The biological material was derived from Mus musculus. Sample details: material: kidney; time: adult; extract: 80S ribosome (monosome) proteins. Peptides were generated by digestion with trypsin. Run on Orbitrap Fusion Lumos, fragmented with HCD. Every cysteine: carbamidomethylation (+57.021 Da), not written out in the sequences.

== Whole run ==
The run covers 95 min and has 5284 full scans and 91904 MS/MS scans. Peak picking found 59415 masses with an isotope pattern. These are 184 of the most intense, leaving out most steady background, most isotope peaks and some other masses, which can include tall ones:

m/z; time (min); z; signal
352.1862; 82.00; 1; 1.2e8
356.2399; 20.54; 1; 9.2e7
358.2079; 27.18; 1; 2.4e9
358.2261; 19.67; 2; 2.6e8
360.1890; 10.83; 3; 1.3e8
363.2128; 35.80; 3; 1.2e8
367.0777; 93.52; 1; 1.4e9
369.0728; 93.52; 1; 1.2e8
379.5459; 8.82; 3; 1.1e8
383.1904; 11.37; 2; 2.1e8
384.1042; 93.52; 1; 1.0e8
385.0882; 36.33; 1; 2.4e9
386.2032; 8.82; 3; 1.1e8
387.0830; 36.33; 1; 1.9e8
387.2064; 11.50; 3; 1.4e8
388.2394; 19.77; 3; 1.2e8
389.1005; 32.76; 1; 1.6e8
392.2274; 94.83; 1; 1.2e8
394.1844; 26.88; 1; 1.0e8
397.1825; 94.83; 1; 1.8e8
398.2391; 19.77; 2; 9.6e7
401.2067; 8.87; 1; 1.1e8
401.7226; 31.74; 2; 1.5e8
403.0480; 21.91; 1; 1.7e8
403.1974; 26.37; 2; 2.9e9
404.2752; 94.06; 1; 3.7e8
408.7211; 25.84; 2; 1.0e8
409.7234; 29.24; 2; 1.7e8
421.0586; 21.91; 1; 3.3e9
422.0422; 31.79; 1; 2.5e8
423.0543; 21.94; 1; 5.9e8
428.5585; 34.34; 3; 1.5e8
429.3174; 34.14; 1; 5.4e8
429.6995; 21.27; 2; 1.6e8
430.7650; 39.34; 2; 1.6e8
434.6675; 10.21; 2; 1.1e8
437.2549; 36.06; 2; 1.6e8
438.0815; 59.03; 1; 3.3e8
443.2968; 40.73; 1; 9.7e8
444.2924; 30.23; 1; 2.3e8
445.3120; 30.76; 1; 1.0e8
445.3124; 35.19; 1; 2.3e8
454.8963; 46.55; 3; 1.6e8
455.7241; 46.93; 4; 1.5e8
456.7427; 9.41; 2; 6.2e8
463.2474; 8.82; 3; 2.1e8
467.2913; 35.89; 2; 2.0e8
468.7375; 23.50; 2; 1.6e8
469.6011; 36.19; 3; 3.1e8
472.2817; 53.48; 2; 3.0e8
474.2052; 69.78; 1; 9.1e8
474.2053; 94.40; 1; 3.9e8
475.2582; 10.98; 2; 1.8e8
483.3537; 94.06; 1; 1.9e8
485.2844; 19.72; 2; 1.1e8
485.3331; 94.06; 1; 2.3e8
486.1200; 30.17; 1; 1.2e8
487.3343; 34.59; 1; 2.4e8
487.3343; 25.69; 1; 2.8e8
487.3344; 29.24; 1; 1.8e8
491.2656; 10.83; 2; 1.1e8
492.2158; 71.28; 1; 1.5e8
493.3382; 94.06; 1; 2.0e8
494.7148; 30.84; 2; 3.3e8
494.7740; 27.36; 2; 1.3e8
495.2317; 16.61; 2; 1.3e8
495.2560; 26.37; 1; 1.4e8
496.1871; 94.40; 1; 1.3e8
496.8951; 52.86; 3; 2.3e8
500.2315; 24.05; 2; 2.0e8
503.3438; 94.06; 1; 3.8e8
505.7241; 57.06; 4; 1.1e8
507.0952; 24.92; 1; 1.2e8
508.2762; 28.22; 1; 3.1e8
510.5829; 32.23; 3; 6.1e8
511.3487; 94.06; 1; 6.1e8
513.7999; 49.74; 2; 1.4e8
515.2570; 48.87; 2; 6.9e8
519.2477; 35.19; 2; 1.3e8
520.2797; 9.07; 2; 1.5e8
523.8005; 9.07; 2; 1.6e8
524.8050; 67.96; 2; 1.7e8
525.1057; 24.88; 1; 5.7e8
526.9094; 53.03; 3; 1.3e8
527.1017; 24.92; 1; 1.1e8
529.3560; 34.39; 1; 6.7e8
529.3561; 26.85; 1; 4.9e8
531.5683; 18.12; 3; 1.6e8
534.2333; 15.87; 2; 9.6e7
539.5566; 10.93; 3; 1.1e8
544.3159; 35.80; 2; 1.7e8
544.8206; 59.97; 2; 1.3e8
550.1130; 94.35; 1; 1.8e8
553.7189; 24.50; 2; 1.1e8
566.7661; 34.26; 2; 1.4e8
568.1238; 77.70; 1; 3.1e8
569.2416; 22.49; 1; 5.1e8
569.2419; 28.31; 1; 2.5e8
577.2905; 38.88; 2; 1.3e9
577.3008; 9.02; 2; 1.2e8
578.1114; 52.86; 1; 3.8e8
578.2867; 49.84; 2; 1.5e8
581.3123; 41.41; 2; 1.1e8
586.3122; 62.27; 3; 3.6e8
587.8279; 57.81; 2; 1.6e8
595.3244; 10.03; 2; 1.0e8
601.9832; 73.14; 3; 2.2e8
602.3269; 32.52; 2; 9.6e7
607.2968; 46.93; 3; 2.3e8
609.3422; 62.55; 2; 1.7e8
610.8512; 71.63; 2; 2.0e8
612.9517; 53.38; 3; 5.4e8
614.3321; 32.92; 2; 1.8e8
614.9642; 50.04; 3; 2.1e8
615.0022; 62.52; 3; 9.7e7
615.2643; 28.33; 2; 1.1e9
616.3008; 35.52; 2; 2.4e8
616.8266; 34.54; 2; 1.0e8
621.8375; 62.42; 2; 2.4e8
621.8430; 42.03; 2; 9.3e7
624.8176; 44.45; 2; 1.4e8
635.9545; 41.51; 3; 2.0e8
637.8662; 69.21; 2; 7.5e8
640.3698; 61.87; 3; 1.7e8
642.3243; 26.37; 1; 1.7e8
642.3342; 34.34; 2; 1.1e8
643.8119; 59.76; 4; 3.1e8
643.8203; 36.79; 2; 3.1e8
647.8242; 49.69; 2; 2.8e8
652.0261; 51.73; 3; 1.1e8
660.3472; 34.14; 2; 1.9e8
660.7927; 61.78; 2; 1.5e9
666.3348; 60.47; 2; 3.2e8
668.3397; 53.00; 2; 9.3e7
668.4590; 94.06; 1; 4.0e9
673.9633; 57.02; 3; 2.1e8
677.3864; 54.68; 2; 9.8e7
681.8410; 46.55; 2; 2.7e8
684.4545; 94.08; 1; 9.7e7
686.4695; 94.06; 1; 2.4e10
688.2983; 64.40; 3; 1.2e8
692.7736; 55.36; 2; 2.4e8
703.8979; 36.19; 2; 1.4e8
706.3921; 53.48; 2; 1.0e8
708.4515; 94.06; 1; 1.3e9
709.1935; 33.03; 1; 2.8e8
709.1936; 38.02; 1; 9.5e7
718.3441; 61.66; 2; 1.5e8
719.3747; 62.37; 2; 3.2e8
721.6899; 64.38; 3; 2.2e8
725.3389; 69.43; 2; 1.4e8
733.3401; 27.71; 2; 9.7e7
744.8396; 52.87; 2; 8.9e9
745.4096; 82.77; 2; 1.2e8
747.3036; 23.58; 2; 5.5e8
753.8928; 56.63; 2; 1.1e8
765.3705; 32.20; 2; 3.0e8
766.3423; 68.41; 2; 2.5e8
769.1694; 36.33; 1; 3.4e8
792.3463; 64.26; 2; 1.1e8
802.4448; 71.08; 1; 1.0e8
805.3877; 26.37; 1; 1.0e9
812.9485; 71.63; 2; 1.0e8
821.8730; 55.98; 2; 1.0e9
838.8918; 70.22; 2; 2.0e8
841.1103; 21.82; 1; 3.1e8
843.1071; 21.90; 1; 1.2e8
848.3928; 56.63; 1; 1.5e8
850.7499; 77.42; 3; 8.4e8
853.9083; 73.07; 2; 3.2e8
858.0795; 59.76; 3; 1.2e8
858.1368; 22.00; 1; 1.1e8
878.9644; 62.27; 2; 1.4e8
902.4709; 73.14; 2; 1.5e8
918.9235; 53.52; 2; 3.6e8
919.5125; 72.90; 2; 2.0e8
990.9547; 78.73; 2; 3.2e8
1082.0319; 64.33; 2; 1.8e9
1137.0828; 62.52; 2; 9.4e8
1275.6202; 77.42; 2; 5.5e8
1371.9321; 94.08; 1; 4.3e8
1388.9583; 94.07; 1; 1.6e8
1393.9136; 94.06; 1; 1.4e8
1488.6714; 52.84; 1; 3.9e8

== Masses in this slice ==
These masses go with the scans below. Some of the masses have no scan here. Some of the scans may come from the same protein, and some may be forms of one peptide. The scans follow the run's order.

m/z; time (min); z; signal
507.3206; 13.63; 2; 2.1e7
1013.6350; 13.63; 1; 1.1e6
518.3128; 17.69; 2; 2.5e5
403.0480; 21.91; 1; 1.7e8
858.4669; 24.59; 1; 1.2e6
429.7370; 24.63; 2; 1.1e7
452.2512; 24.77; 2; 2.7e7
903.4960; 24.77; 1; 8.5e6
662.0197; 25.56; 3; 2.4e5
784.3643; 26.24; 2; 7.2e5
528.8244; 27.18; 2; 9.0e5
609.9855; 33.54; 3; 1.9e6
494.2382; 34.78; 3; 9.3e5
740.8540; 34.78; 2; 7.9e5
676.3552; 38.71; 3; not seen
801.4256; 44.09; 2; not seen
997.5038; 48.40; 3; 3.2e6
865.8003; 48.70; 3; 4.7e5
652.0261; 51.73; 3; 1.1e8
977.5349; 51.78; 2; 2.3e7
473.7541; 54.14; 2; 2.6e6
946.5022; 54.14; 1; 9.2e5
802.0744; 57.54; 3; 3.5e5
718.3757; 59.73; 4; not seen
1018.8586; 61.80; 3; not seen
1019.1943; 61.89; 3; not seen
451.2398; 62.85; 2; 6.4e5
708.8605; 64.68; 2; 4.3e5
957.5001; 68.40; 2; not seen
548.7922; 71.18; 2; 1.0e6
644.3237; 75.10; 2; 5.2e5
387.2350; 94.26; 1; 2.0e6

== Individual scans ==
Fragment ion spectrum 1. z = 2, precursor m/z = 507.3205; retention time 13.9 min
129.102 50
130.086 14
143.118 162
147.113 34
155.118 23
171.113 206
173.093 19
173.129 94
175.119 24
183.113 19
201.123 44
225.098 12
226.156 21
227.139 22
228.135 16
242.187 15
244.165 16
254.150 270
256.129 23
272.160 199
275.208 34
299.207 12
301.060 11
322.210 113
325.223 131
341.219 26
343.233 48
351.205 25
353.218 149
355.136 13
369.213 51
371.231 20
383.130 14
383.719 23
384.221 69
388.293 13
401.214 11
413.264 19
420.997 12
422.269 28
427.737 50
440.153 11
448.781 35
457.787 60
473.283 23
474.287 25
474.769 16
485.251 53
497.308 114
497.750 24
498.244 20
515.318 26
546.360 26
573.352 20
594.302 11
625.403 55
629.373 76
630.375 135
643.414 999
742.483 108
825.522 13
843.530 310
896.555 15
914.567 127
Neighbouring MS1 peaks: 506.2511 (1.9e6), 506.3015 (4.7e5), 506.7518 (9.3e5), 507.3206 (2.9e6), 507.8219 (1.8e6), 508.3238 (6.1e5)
Fragment assignments: y1 147.113, y2 275.208, y3 388.293, y5 546.360, y6 643.414, y6++ 322.210, y7 742.483, y8 843.530, y8++ 422.269, y9 914.567, y9++ 457.787, b2 171.113, b3 272.160, b4 371.231, y1-H2O 129.102, y1-NH3 130.086, y6-H2O 625.403, y8-H2O 825.522, y8-H2O++ 413.264, y9-H2O 896.555, y9-H2O++ 448.781, b3-H2O 254.150, b4-H2O 353.218, a2 143.118, a3 244.165, a4 343.233, int AT 173.093, int TV-CO 173.129, int TV-H2O 183.113, int TV 201.123, int LK 242.187, int PGT 256.129, int ATVP 369.213, int PGTLK 497.308
Putative peptide: VATVPGTLKK, confident, 99%
Protein: Large ribosomal subunit protein uL30 (Rpl7, P14148)

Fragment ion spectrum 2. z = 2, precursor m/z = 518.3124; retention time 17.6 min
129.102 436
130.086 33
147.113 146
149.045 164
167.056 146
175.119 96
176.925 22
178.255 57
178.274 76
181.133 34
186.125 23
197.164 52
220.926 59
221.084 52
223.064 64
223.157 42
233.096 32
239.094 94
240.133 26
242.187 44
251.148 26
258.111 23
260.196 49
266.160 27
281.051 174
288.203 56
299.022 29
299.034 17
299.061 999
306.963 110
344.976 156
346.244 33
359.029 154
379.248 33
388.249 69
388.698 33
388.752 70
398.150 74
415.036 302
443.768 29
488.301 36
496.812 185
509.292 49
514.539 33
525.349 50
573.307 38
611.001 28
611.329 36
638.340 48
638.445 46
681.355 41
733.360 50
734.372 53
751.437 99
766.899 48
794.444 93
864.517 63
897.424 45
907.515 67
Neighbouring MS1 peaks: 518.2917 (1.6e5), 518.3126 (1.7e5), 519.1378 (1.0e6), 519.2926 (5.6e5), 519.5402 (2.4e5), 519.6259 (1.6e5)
Fragment assignments: y1 147.113, y5 681.355, y6 794.444, y7 907.515, b2 242.187, y1-H2O 129.102, y1-NH3 130.086
Putative peptide: KLIYEK(carb)AK, doubtful, 30%; or K(carb)LIYEKAK, doubtful, 5%
Protein: Large ribosomal subunit protein uL30 (Rpl7, P14148), if the peptide is right

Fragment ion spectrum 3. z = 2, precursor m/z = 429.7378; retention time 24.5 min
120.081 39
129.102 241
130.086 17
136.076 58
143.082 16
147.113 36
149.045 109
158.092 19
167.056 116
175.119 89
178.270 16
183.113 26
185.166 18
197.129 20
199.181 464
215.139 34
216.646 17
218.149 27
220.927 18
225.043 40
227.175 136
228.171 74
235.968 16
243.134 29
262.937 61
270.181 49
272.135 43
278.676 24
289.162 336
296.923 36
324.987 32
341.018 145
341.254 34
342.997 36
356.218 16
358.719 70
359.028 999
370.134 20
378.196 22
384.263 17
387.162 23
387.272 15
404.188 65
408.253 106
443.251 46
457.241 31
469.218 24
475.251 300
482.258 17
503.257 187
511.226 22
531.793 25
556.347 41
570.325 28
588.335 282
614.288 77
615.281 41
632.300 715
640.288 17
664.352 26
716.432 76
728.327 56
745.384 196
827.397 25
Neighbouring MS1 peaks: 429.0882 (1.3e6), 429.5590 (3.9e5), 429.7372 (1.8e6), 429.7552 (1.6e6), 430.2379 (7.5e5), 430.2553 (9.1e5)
Fragment assignments: y1 175.119, y2 289.162, y3 404.188, y4 503.257, y5 632.300, y6 745.384, b2 227.175, b3 356.218, y1-NH3 158.092, y2-NH3 272.135, y3-NH3 387.162, y5-H2O 614.288, a2 199.181
Putative peptide: LLEVDNR, confident, 99%
Protein: Cytochrome c oxidase subunit 2 (Mtco2, P00405)

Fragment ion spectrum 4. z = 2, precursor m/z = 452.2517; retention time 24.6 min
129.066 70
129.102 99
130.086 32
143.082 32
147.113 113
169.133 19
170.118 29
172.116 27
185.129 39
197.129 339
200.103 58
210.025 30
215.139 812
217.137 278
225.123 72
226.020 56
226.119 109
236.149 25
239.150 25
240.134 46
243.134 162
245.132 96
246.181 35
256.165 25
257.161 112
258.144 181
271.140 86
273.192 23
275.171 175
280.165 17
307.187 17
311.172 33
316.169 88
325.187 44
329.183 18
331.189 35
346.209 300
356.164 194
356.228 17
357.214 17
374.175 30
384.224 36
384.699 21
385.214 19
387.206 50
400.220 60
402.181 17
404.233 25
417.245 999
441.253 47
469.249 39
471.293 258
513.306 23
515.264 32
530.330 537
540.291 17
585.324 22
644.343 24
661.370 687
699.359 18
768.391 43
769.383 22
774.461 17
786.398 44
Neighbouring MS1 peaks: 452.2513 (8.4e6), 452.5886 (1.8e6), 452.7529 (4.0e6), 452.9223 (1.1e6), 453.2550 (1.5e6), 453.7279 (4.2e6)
Fragment assignments: y1 147.113, y2 275.171, y3 346.209, y4 417.245, y5 530.330, y6 661.370, y6++ 331.189, y7 774.461, b2 243.134, b3 374.175, y1-H2O 129.102, y1-NH3 130.086, y2-H2O 257.161, y2-NH3 258.144, y3-NH3 329.183, y4-NH3 400.220, y5-NH3 513.306, y6-NH3 644.343, b2-H2O 225.123, b3-H2O 356.164, b4-H2O 469.249, a2 215.139, int AA 143.082, int IA 185.129, int AQ 200.103, int IM-CO 217.137, int IM 245.132, int IAA 256.165, int AAQ 271.140, int MIA 316.169, int IAAQ 384.224, int MIAA 387.206
Putative peptide: EIMIAAQK, confident, 99%
Protein: Cytochrome c oxidase subunit 5B, mitochondrial (Cox5b, P19536)

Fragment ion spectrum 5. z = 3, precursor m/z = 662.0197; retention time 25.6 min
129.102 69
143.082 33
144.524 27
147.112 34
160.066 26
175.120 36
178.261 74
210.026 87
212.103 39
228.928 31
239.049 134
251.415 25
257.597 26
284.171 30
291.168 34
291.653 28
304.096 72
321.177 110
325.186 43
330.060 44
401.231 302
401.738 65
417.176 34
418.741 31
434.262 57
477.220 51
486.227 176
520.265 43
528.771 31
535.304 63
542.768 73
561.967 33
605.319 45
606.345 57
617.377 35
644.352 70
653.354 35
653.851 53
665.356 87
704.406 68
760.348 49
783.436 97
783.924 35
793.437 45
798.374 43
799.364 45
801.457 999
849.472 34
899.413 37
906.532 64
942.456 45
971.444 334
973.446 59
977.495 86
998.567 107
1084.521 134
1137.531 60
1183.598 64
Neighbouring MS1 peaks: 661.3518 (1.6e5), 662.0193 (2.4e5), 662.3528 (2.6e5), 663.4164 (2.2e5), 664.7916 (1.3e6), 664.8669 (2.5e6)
Fragment assignments: y1 175.120, y5 617.377, y6 704.406, y7 801.457, y7++ 401.231, y15++ 849.472, b2 143.082, b8 760.348, b10 971.444, b10++ 486.227, b11 1084.521, b11++ 542.768, b12 1183.598, b3-H2O 212.103, b10-H2O++ 477.220, int PNL 325.186
Putative peptide: AASGTKEDPNLVPSISNKR, confident, 99%
Protein: Cytochrome c oxidase subunit 5B, mitochondrial (Cox5b, P19536)

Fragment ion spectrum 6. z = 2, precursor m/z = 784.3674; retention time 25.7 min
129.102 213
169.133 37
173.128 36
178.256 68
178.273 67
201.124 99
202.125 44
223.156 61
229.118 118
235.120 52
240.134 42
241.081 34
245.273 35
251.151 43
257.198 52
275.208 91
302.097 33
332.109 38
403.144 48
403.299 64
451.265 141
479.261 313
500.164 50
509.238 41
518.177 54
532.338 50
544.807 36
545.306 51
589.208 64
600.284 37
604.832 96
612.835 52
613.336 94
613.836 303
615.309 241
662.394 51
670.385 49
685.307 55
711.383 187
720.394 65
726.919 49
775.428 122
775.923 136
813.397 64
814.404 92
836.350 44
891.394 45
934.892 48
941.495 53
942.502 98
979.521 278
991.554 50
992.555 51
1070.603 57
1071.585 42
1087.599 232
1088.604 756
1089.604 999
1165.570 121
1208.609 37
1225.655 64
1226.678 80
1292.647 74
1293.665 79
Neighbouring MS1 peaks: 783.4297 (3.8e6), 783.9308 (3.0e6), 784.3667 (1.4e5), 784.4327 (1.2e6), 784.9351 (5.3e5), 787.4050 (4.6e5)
Fragment assignments: y6 615.309, y10 979.521, y12 1165.570, b4 403.144, b5 518.177, b6 589.208, y1-H2O 129.102, b5-H2O 500.164
Putative peptide: ADTDDAPVPAPAGDQK, fairly confident, 90%
Protein: Nucleobindin-1 (Nucb1, Q02819)

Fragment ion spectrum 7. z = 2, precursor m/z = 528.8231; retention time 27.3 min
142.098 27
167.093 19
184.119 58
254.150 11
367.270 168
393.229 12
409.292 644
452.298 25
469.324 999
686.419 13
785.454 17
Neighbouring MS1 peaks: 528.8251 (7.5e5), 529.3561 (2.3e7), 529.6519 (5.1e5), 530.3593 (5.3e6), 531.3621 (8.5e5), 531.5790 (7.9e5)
Fragment assignments: y6 686.419, b3-H2O 254.150
Putative peptide: VATVPGTLK(carb)K, doubtful, 35%
Protein: Large ribosomal subunit protein uL30 (Rpl7, P14148), if the peptide is right

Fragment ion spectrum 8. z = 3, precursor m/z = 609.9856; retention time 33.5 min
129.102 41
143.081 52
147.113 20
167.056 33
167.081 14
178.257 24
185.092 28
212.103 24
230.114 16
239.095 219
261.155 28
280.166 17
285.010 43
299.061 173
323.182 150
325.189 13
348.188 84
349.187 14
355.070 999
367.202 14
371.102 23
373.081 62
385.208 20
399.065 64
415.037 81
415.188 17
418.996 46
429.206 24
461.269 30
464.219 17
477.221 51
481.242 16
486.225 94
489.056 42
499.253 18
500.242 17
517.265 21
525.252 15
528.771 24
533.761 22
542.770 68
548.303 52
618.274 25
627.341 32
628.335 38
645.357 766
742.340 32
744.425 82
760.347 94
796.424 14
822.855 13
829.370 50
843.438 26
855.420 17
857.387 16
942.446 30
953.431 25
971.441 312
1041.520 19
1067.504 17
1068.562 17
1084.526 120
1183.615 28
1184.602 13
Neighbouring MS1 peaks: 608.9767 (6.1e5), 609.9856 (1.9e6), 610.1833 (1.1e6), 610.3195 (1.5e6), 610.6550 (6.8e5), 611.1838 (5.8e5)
Relative to scan 5, the neutral mass is about 156.10 Da lighter. Recurring here: that scan's b2, b8, b10, b10++, b11 and b11++. Shifted by that mass, divided by the ion's charge: that scan's y5 to 461.269 (y4 here), y6 to 548.303 (y5 here), y7 to 645.357 (y6 here), y7++ to 323.182 (y6++ here).
Fragment assignments: y1 147.113, y2 261.155, y3 348.188, y4 461.269, y5 548.303, y6 645.357, y6++ 323.182, y7 744.425, y16++ 843.438, b2 143.081, b3 230.114, b8 760.347, b9++ 429.206, b10 971.441, b10++ 486.225, b11 1084.526, b11++ 542.770, y1-H2O 129.102, y6-H2O 627.341, y6-NH3 628.335, b3-H2O 212.103, b6-NH3 499.253, b8-H2O 742.340, b10-H2O 953.431, b10-H2O++ 477.221, b11-NH3 1067.504, b11-H2O++ 533.761, int PS-H2O 167.081, int PS 185.092, int PNL 325.189, int PSIS 385.208
Putative peptide: AASGTKEDPNLVPSISNK, confident, 99%
Protein: Cytochrome c oxidase subunit 5B, mitochondrial (Cox5b, P19536)

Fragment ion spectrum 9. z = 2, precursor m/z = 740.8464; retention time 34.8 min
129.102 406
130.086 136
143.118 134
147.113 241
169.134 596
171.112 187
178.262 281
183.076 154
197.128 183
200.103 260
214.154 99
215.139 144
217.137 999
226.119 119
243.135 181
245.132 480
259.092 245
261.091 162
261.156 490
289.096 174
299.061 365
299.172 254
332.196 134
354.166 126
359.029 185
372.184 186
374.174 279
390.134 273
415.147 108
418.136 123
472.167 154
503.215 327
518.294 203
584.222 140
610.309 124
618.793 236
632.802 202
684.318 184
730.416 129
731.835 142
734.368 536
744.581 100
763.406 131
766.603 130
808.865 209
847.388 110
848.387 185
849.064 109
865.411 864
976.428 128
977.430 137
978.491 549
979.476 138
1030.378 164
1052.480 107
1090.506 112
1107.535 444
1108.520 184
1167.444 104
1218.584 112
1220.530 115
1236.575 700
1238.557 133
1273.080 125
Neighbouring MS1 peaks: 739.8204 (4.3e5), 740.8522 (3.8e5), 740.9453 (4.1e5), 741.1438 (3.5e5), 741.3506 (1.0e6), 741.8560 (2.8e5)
Fragment assignments: y1 147.113, y2 261.156, y4 518.294, y6 734.368, y7 865.411, y8 978.491, y9 1107.535, y10 1236.575, y10++ 618.793, y11++ 684.318, b2 245.132, b3 374.174, b4 503.215, y1-H2O 129.102, y1-NH3 130.086, y3-H2O 372.184, y7-NH3 848.387, y9-NH3 1090.506, a2 217.137, int EI-CO 215.139, int EI 243.135, int EE 259.092, int ME 261.091, int MEE 390.134
Putative peptide: LMEEIMSEKENK, fairly confident, 90%
Protein: Probable ATP-dependent RNA helicase DDX5 (Ddx5, Q61656)

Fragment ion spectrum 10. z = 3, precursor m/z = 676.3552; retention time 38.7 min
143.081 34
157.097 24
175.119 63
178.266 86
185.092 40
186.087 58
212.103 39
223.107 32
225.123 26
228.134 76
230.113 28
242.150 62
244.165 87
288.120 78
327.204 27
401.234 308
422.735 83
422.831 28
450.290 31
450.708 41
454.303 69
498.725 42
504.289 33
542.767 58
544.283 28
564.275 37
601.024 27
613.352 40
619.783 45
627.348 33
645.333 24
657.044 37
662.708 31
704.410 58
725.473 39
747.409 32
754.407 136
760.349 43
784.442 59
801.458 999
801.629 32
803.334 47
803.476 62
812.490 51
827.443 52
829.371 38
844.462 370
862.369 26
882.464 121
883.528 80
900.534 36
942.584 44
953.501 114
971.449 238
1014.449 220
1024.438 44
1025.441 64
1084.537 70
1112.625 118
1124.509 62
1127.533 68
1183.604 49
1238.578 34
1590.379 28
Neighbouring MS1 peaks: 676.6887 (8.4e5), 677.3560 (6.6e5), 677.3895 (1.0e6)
Fragment assignments: y1 175.119, y6 747.409, y7 844.462, y7++ 422.735, b2 143.081, b3 230.113, b8 760.349, b10 971.449, b11 1084.537, b11++ 542.767, b12 1183.604, y7-NH3 827.443, b3-H2O 212.103, int NLV 327.204
Putative peptide: AASGTKEDPNLVPSISNK(carb)R, doubtful, 30%; or (carb)-AASGTKEDPNLVPSISNKR, doubtful, 10%
Protein: Cytochrome c oxidase subunit 5B, mitochondrial (Cox5b, P19536), if the peptide is right

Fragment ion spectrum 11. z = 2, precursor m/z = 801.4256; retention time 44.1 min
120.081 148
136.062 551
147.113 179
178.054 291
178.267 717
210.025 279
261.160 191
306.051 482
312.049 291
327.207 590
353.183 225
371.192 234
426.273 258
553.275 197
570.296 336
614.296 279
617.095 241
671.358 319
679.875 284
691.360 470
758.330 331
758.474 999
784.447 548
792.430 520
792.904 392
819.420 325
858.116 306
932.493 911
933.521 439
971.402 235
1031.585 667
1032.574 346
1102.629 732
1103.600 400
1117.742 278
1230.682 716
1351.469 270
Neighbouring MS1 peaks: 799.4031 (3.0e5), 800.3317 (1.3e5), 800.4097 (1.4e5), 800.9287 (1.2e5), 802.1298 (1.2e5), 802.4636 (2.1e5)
Fragment assignments: y1 147.113, y5 691.360, y6 819.420, y7 932.493, y8 1031.585, y9 1102.629, y10 1230.682, y11++ 679.875, b3 371.192, b5 570.296, y11-NH3++ 671.358, b3-H2O 353.183, b5-NH3 553.275, prec-NH3++ 792.430
Putative peptide: ELQQAVLQMEQRK via the M+1 peak, confident, 99%
Protein: Nucleobindin-1 (Nucb1, Q02819)

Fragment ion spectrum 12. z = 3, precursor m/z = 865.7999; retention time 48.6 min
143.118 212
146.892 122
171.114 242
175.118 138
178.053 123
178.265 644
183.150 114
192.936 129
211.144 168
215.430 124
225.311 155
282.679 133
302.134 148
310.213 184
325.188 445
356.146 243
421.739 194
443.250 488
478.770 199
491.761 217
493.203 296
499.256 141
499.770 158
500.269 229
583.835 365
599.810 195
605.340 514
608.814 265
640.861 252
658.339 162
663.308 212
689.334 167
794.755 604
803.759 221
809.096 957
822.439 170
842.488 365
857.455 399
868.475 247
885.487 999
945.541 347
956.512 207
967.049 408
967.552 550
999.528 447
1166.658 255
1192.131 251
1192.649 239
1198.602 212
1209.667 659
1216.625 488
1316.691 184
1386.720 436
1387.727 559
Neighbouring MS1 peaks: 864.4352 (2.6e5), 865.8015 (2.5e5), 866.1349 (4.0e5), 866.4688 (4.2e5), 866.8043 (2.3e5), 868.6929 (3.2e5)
Fragment assignments: y7 885.487, y7++ 443.250, y8 999.528, y8++ 500.269, y10 1209.667, y10++ 605.340, y11++ 640.861, y17++ 967.049, y21+++ 809.096, b2 171.114, b6 663.308, b12++ 658.339, b13 1386.720, y7-NH3 868.475, y8-NH3++ 491.761, y10-NH3 1192.649, b22-NH3++ 1216.625, a2 143.118, int TEA 302.134, int PVL 310.213, int PLN 325.188, int PEE 356.146, int PEEH 493.203, y17++ isotope 967.552, b13 isotope 1387.727
Putative peptide: VAPEEHPVLLTEAPLNPK(carb)ANREK, tentative, 40%
Protein: Actin, cytoplasmic 1 (Actb, P60710) (or a close relative), if the peptide is right

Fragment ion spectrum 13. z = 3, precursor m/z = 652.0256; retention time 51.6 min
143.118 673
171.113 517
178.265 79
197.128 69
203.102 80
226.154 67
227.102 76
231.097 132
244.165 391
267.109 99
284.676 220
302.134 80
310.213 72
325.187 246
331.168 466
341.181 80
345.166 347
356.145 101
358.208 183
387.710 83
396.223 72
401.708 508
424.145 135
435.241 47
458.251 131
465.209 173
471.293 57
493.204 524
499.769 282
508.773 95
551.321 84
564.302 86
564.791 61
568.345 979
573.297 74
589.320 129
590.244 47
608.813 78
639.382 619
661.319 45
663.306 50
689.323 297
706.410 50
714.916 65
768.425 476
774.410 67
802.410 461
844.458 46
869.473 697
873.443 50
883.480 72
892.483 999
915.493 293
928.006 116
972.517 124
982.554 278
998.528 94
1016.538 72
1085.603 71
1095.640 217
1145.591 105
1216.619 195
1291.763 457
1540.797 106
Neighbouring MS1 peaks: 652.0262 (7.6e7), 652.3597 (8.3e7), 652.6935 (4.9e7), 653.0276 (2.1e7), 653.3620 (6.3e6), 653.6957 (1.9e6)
Fragment assignments: y2 244.165, y3 358.208, y4 471.293, y5 568.345, y5++ 284.676, y6 639.382, y7 768.425, y8 869.473, y8++ 435.241, y9 982.554, y10 1095.640, y12 1291.763, y13++ 714.916, y16++ 892.483, y17++ 928.006, b2 171.113, b6 663.306, b9 972.517, b10 1085.603, y2-H2O 226.154, y3-NH3 341.181, y5-NH3 551.321, y16-H2O++ 883.480, a2 143.118, int PV 197.128, int TE-CO 203.102, int PE 227.102, int TE 231.097, int EH 267.109, int TEA 302.134, int PVL 310.213, int PLN 325.187, int PEE 356.145, int APLN 396.223, int PEEH 493.204, int PEEHPV 689.323
Putative peptide: VAPEEHPVLLTEAPLNPK, confident, 99%
Protein: Actin, cytoplasmic 1 (Actb, P60710) (or a close relative)

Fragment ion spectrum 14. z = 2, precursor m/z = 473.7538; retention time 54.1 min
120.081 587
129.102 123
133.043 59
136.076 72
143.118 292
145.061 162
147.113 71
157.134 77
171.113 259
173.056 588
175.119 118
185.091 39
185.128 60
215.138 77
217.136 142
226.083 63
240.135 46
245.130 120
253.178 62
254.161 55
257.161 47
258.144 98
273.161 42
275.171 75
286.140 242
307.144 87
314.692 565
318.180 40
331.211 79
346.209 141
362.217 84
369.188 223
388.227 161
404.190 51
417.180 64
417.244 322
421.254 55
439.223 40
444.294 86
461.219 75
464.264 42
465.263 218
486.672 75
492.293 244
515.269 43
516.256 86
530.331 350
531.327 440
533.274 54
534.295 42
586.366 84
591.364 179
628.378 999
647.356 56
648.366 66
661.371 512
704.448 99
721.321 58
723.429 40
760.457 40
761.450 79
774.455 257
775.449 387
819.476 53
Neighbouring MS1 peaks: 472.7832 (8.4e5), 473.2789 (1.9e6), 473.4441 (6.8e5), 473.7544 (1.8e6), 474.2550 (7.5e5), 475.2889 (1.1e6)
Compared with scan 4, this peptide measures about 43.00 Da heavier. Recurring here: scan 4's y1, y2, y3, y4, y5, y6 and y7. Shifted by that mass: that scan's b2 to 286.140, b3 to 417.180.
Fragment assignments: y1 147.113, y2 275.171, y3 346.209, y4 417.244, y5 530.331, y6 661.371, y7 774.455, b1 173.056, b2 286.140, b3 417.180, y1-H2O 129.102, y2-H2O 257.161, a1 145.061, a2 258.144
Putative peptide: (carb)-EIMIAAQK, fairly confident, 90%
Protein: Cytochrome c oxidase subunit 5B, mitochondrial (Cox5b, P19536)

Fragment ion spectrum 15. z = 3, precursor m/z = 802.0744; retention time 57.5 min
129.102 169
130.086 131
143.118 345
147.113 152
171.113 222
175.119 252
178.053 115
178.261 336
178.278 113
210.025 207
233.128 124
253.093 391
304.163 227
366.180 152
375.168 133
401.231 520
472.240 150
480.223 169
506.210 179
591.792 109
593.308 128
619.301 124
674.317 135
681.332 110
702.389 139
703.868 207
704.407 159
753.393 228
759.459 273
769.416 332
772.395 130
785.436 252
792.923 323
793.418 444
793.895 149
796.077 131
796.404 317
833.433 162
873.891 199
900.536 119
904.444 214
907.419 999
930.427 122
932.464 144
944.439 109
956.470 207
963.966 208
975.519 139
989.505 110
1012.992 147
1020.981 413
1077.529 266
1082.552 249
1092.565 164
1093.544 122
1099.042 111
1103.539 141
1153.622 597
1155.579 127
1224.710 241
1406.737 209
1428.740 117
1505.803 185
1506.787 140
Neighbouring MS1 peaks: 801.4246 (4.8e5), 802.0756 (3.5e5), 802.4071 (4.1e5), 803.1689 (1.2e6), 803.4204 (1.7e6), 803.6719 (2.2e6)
Fragment assignments: y1 175.119, y6 702.389, y7 833.433, y10 1092.565, y14 1506.787, y17++ 932.464, b11-NH3++ 591.792, prec-H2O+++ 796.077, prec-NH3+++ 796.404
Putative peptide: QAEVLGYHAMVLSTAMQGDVKR, fairly confident, 90%
Protein: Glycerate kinase (Glyctk, Q8QZY2)

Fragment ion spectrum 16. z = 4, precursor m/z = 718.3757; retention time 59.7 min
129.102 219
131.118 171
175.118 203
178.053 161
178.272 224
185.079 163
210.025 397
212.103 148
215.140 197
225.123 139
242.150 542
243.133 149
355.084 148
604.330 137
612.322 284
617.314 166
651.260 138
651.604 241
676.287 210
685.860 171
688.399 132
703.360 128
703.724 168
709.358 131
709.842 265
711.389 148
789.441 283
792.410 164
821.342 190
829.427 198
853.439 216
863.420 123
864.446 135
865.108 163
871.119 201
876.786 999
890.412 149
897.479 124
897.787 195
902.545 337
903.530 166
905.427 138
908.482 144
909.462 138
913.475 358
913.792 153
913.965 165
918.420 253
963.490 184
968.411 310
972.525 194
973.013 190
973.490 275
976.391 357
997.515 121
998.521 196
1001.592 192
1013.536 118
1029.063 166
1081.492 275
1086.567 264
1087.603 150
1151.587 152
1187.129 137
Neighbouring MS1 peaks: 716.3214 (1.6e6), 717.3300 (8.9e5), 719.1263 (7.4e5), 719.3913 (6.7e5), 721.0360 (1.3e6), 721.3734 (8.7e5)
Fragment assignments: y1 175.118, y5 612.322, y6 711.389, y8 973.490, y9 1086.567, y16++ 908.482, y17++ 972.525, y18++ 1029.063, y22+++ 829.427, y24+++ 876.786, b2 242.150, b2-NH3 225.123, b19-H2O++ 997.515
Putative peptide: LQAANAEDIKSGKLSQELDFVSHNVR via the M+1 peak, fairly confident, 90%
Protein: Nucleobindin-1 (Nucb1, Q02819)

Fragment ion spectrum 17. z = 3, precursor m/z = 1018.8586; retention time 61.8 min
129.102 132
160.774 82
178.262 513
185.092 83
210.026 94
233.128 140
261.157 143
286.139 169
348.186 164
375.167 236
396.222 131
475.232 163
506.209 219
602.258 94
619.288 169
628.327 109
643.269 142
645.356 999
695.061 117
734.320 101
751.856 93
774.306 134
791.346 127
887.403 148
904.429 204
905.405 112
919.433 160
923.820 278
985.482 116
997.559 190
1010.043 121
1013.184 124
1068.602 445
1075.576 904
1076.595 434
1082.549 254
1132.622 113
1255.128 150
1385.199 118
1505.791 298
Fragment assignments: y2 261.157, y3 348.186, y6 645.356, y10 1068.602, y21++ 1075.576, b3 286.139, b7 791.346, b8 904.429, y1-H2O 129.102, y6-NH3 628.327, b6-NH3 643.269, b7-NH3 774.306, b8-NH3 887.403, int PS 185.092, int PYN 375.167, int PYNM 506.209, int PYNML 619.288
Putative peptide: GLDPYNMLPPKAASGTKEDPNLVPSISNK via the M+1 peak, fairly confident, 90%
Protein: Cytochrome c oxidase subunit 5B, mitochondrial (Cox5b, P19536)

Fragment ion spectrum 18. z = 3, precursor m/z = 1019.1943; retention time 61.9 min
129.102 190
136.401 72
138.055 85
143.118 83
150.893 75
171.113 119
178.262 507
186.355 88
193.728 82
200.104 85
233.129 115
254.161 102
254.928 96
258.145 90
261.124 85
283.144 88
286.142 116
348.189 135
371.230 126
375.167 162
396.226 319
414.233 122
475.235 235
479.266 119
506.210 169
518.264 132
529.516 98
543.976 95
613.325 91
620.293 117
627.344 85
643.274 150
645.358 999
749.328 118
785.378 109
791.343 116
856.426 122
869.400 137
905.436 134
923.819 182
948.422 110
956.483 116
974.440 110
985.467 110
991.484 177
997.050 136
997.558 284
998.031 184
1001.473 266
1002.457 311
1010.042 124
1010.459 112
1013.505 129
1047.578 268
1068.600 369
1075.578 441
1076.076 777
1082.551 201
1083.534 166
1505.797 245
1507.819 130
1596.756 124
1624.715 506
Fragment assignments: y3 348.189, y6 645.358, y10 1068.600, y21++ 1075.578, b2 171.113, b3 286.142, b7 791.343, b9 1001.473, y1-H2O 129.102, y6-H2O 627.344, b6-NH3 643.274, b16-NH3 1596.756, a2 143.118, a3 258.145, int PYN 375.167, int PYNM 506.210, y21++ isotope 1076.076
Putative peptide: GLDPYNMLPPKAASGTKEDPNLVPSISNK via the M+2 peak, fairly confident, 90%
Protein: Cytochrome c oxidase subunit 5B, mitochondrial (Cox5b, P19536)

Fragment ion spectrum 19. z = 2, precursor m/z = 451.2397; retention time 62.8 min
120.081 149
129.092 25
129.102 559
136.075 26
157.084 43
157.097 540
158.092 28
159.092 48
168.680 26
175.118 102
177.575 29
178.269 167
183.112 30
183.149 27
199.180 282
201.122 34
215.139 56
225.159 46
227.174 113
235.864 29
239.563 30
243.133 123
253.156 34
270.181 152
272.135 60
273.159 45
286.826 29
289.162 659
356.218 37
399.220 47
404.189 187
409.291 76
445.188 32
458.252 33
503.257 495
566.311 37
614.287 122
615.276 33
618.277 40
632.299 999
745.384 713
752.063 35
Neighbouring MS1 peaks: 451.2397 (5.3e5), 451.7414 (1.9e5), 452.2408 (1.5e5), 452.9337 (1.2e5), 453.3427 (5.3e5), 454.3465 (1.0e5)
Compared with scan 3, this peptide measures about 43.00 Da heavier. Shared peaks include scan 3's y1, y2, y3, y4, y5 and y6. Shifted by that mass: that scan's b2 to 270.181, b3 to 399.220.
Fragment assignments: y1 175.118, y2 289.162, y3 404.189, y4 503.257, y5 632.299, y6 745.384, b1 157.097, b2 270.181, b3 399.220, y1-NH3 158.092, y2-NH3 272.135, y5-H2O 614.287, y5-NH3 615.276, a1 129.102, int LE-CO 215.139, int LE 243.133
Putative peptide: (carb)-LLEVDNR, fairly confident, 85%
Protein: Cytochrome c oxidase subunit 2 (Mtco2, P00405)

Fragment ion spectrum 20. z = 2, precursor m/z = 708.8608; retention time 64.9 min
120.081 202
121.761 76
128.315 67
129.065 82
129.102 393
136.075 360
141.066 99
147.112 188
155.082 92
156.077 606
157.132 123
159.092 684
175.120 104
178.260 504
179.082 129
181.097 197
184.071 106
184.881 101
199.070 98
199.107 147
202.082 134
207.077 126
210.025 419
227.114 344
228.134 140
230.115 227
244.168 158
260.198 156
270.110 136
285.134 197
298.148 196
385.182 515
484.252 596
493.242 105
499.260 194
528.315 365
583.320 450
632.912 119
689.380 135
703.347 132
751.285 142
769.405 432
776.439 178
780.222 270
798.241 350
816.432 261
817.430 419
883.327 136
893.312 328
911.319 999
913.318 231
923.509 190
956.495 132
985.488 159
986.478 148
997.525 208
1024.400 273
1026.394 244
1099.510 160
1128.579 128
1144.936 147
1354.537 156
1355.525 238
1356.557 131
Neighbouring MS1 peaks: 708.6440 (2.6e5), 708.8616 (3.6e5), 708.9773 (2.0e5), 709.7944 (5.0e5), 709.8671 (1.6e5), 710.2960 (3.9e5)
Fragment assignments: y1 147.112, y2 260.198, y5 528.315, y7 776.439, y8 923.509, b3 230.115, b9 986.478, y1-H2O 129.102, b2-H2O 141.066, immonium F 120.081, immonium Y 136.075
Putative peptide: GTAYTFFTPGNLK, fairly confident, 90%
Protein: Probable ATP-dependent RNA helicase DDX17 (Ddx17, Q501J6)

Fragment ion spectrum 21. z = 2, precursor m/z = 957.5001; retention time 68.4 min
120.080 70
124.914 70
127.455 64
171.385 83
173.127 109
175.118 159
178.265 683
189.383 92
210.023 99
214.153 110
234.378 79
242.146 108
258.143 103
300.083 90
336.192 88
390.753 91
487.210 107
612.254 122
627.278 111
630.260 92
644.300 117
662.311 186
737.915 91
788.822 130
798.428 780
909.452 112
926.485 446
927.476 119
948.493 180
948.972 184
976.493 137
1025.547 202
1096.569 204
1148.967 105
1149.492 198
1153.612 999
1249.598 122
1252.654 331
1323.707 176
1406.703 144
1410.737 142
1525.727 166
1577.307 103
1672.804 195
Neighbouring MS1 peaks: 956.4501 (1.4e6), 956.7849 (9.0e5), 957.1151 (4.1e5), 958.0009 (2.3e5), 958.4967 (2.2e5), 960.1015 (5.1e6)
Fragment assignments: y1 175.118, y7 798.428, y8 926.485, y9 1025.547, y10 1096.569, y11 1153.612, y13 1323.707, y14 1410.737, y16 1672.804, b2 242.146, b6 662.311, y8-NH3 909.452, b4-NH3 487.210, b6-H2O 644.300, b13-H2O 1252.654, a2 214.153, prec-H2O++ 948.493, prec-NH3++ 948.972, int SAV 258.143, immonium F 120.080
Putative peptide: QLFDSAVGAVQPGPMLQR, confident, 99%
Protein: Glycerate kinase (Glyctk, Q8QZY2)

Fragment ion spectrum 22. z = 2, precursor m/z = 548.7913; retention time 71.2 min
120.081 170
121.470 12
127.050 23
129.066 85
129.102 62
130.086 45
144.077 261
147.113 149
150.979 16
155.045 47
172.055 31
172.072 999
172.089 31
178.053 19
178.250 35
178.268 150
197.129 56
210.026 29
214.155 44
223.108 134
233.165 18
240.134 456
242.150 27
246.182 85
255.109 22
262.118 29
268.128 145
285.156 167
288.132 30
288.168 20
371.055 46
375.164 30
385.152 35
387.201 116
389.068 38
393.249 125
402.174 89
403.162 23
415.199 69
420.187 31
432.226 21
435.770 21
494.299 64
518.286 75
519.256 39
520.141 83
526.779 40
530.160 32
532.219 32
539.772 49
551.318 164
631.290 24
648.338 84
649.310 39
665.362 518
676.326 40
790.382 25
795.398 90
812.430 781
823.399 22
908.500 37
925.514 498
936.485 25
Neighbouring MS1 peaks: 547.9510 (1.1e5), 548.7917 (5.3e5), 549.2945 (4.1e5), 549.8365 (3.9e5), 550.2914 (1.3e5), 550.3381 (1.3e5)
Fragment assignments: y1 147.113, y2 246.182, y3 393.249, y4 494.299, y5 551.318, y6 665.362, y7 812.430, y8 925.514, b1 172.072, b2 285.156, b3 432.226, y1-H2O 129.102, y1-NH3 130.086, y6-NH3 648.338, y7-NH3 795.398, b2-NH3 268.128, b3-NH3 415.199, a1 144.077, int FN 262.118, int FNGT 420.187, immonium F 120.081
Putative peptide: (carb)-QIFNGTFVK, leaning, 80%
Protein: Large ribosomal subunit protein uL30 (Rpl7, P14148), if the peptide is right

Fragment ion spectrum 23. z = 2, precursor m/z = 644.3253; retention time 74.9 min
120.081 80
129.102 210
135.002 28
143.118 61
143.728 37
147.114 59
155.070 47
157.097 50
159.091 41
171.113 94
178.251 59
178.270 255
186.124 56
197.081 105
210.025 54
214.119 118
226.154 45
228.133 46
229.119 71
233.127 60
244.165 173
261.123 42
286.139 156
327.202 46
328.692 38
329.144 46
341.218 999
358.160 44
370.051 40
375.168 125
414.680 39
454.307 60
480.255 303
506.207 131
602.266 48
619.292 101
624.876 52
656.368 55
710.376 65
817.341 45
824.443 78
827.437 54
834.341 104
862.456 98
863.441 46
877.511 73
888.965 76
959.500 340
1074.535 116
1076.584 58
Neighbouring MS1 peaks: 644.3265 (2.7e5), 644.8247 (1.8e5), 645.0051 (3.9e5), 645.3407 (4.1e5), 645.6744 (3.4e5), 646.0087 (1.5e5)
Fragment assignments: y1 147.114, y2 244.165, y3 341.218, y4 454.307, y7 862.456, y8 959.500, y8++ 480.255, y9 1074.535, b2 214.119, b3 329.144, b7 834.341, y1-H2O 129.102, y2-H2O 226.154, a2 186.124, int LD 229.119, int PY-CO 233.127, int PY 261.123, int PYN 375.168, int PYNM 506.207, int PYNML 619.292
Putative peptide: (carb)-GLDPYNMLPPK, fairly confident, 85%
Protein: Cytochrome c oxidase subunit 5B, mitochondrial (Cox5b, P19536)

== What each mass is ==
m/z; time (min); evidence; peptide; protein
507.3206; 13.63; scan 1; VATVPGTLKK; Rpl7
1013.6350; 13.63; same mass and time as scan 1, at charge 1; VATVPGTLKK; Rpl7
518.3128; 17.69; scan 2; KLIYEK(carb)AK (only a guess); Rpl7, if the peptide is right
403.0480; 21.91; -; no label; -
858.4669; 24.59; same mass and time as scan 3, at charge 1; LLEVDNR; Mtco2
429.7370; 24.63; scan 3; LLEVDNR; Mtco2
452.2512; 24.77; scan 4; EIMIAAQK; Cox5b
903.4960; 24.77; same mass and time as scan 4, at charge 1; EIMIAAQK; Cox5b
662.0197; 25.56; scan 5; AASGTKEDPNLVPSISNKR; Cox5b
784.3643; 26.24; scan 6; ADTDDAPVPAPAGDQK; Nucb1
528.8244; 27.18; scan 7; VATVPGTLK(carb)K (only a guess); Rpl7, if the peptide is right
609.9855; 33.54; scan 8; AASGTKEDPNLVPSISNK; Cox5b
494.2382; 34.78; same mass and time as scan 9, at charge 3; LMEEIMSEKENK; Ddx5
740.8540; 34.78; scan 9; LMEEIMSEKENK; Ddx5
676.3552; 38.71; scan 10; AASGTKEDPNLVPSISNK(carb)R (only a guess); Cox5b, if the peptide is right
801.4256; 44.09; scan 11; ELQQAVLQMEQRK via the M+1 peak; Nucb1
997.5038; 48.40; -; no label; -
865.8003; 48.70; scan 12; VAPEEHPVLLTEAPLNPK(carb)ANREK (only a guess); Actb (or a close relative), if the peptide is right
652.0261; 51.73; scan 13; VAPEEHPVLLTEAPLNPK; Actb (or a close relative)
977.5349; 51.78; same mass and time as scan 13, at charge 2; VAPEEHPVLLTEAPLNPK; Actb (or a close relative)
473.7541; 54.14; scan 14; (carb)-EIMIAAQK; Cox5b
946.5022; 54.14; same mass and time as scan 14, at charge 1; (carb)-EIMIAAQK; Cox5b
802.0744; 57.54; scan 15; QAEVLGYHAMVLSTAMQGDVKR; Glyctk
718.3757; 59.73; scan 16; LQAANAEDIKSGKLSQELDFVSHNVR via the M+1 peak; Nucb1
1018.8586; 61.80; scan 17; GLDPYNMLPPKAASGTKEDPNLVPSISNK via the M+1 peak; Cox5b
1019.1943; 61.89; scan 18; GLDPYNMLPPKAASGTKEDPNLVPSISNK via the M+2 peak; Cox5b
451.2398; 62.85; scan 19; (carb)-LLEVDNR; Mtco2
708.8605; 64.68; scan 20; GTAYTFFTPGNLK; Ddx17
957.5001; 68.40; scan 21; QLFDSAVGAVQPGPMLQR; Glyctk
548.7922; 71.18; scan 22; (carb)-QIFNGTFVK (uncertain); Rpl7, if the peptide is right
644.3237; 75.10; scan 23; (carb)-GLDPYNMLPPK; Cox5b
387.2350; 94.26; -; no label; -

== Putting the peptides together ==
- Scans 4, 5, 8, 14, 17, 18 and 23: 5 peptides of Cytochrome c oxidase subunit 5B, mitochondrial (Cox5b, P19536). These scans cover residues 49-86 of its 128 residues. Scan 10 may belong here too.
- Scans 6, 11 and 16: 3 peptides of Nucleobindin-1 (Nucb1, Q02819). These scans cover residues 71-96, 387-399 and 420-435 of its 459 residues.
- Scans 15 and 21: 2 peptides of Glycerate kinase (Glyctk, Q8QZY2). These scans cover residues 40-57 and 322-343 of its 523 residues.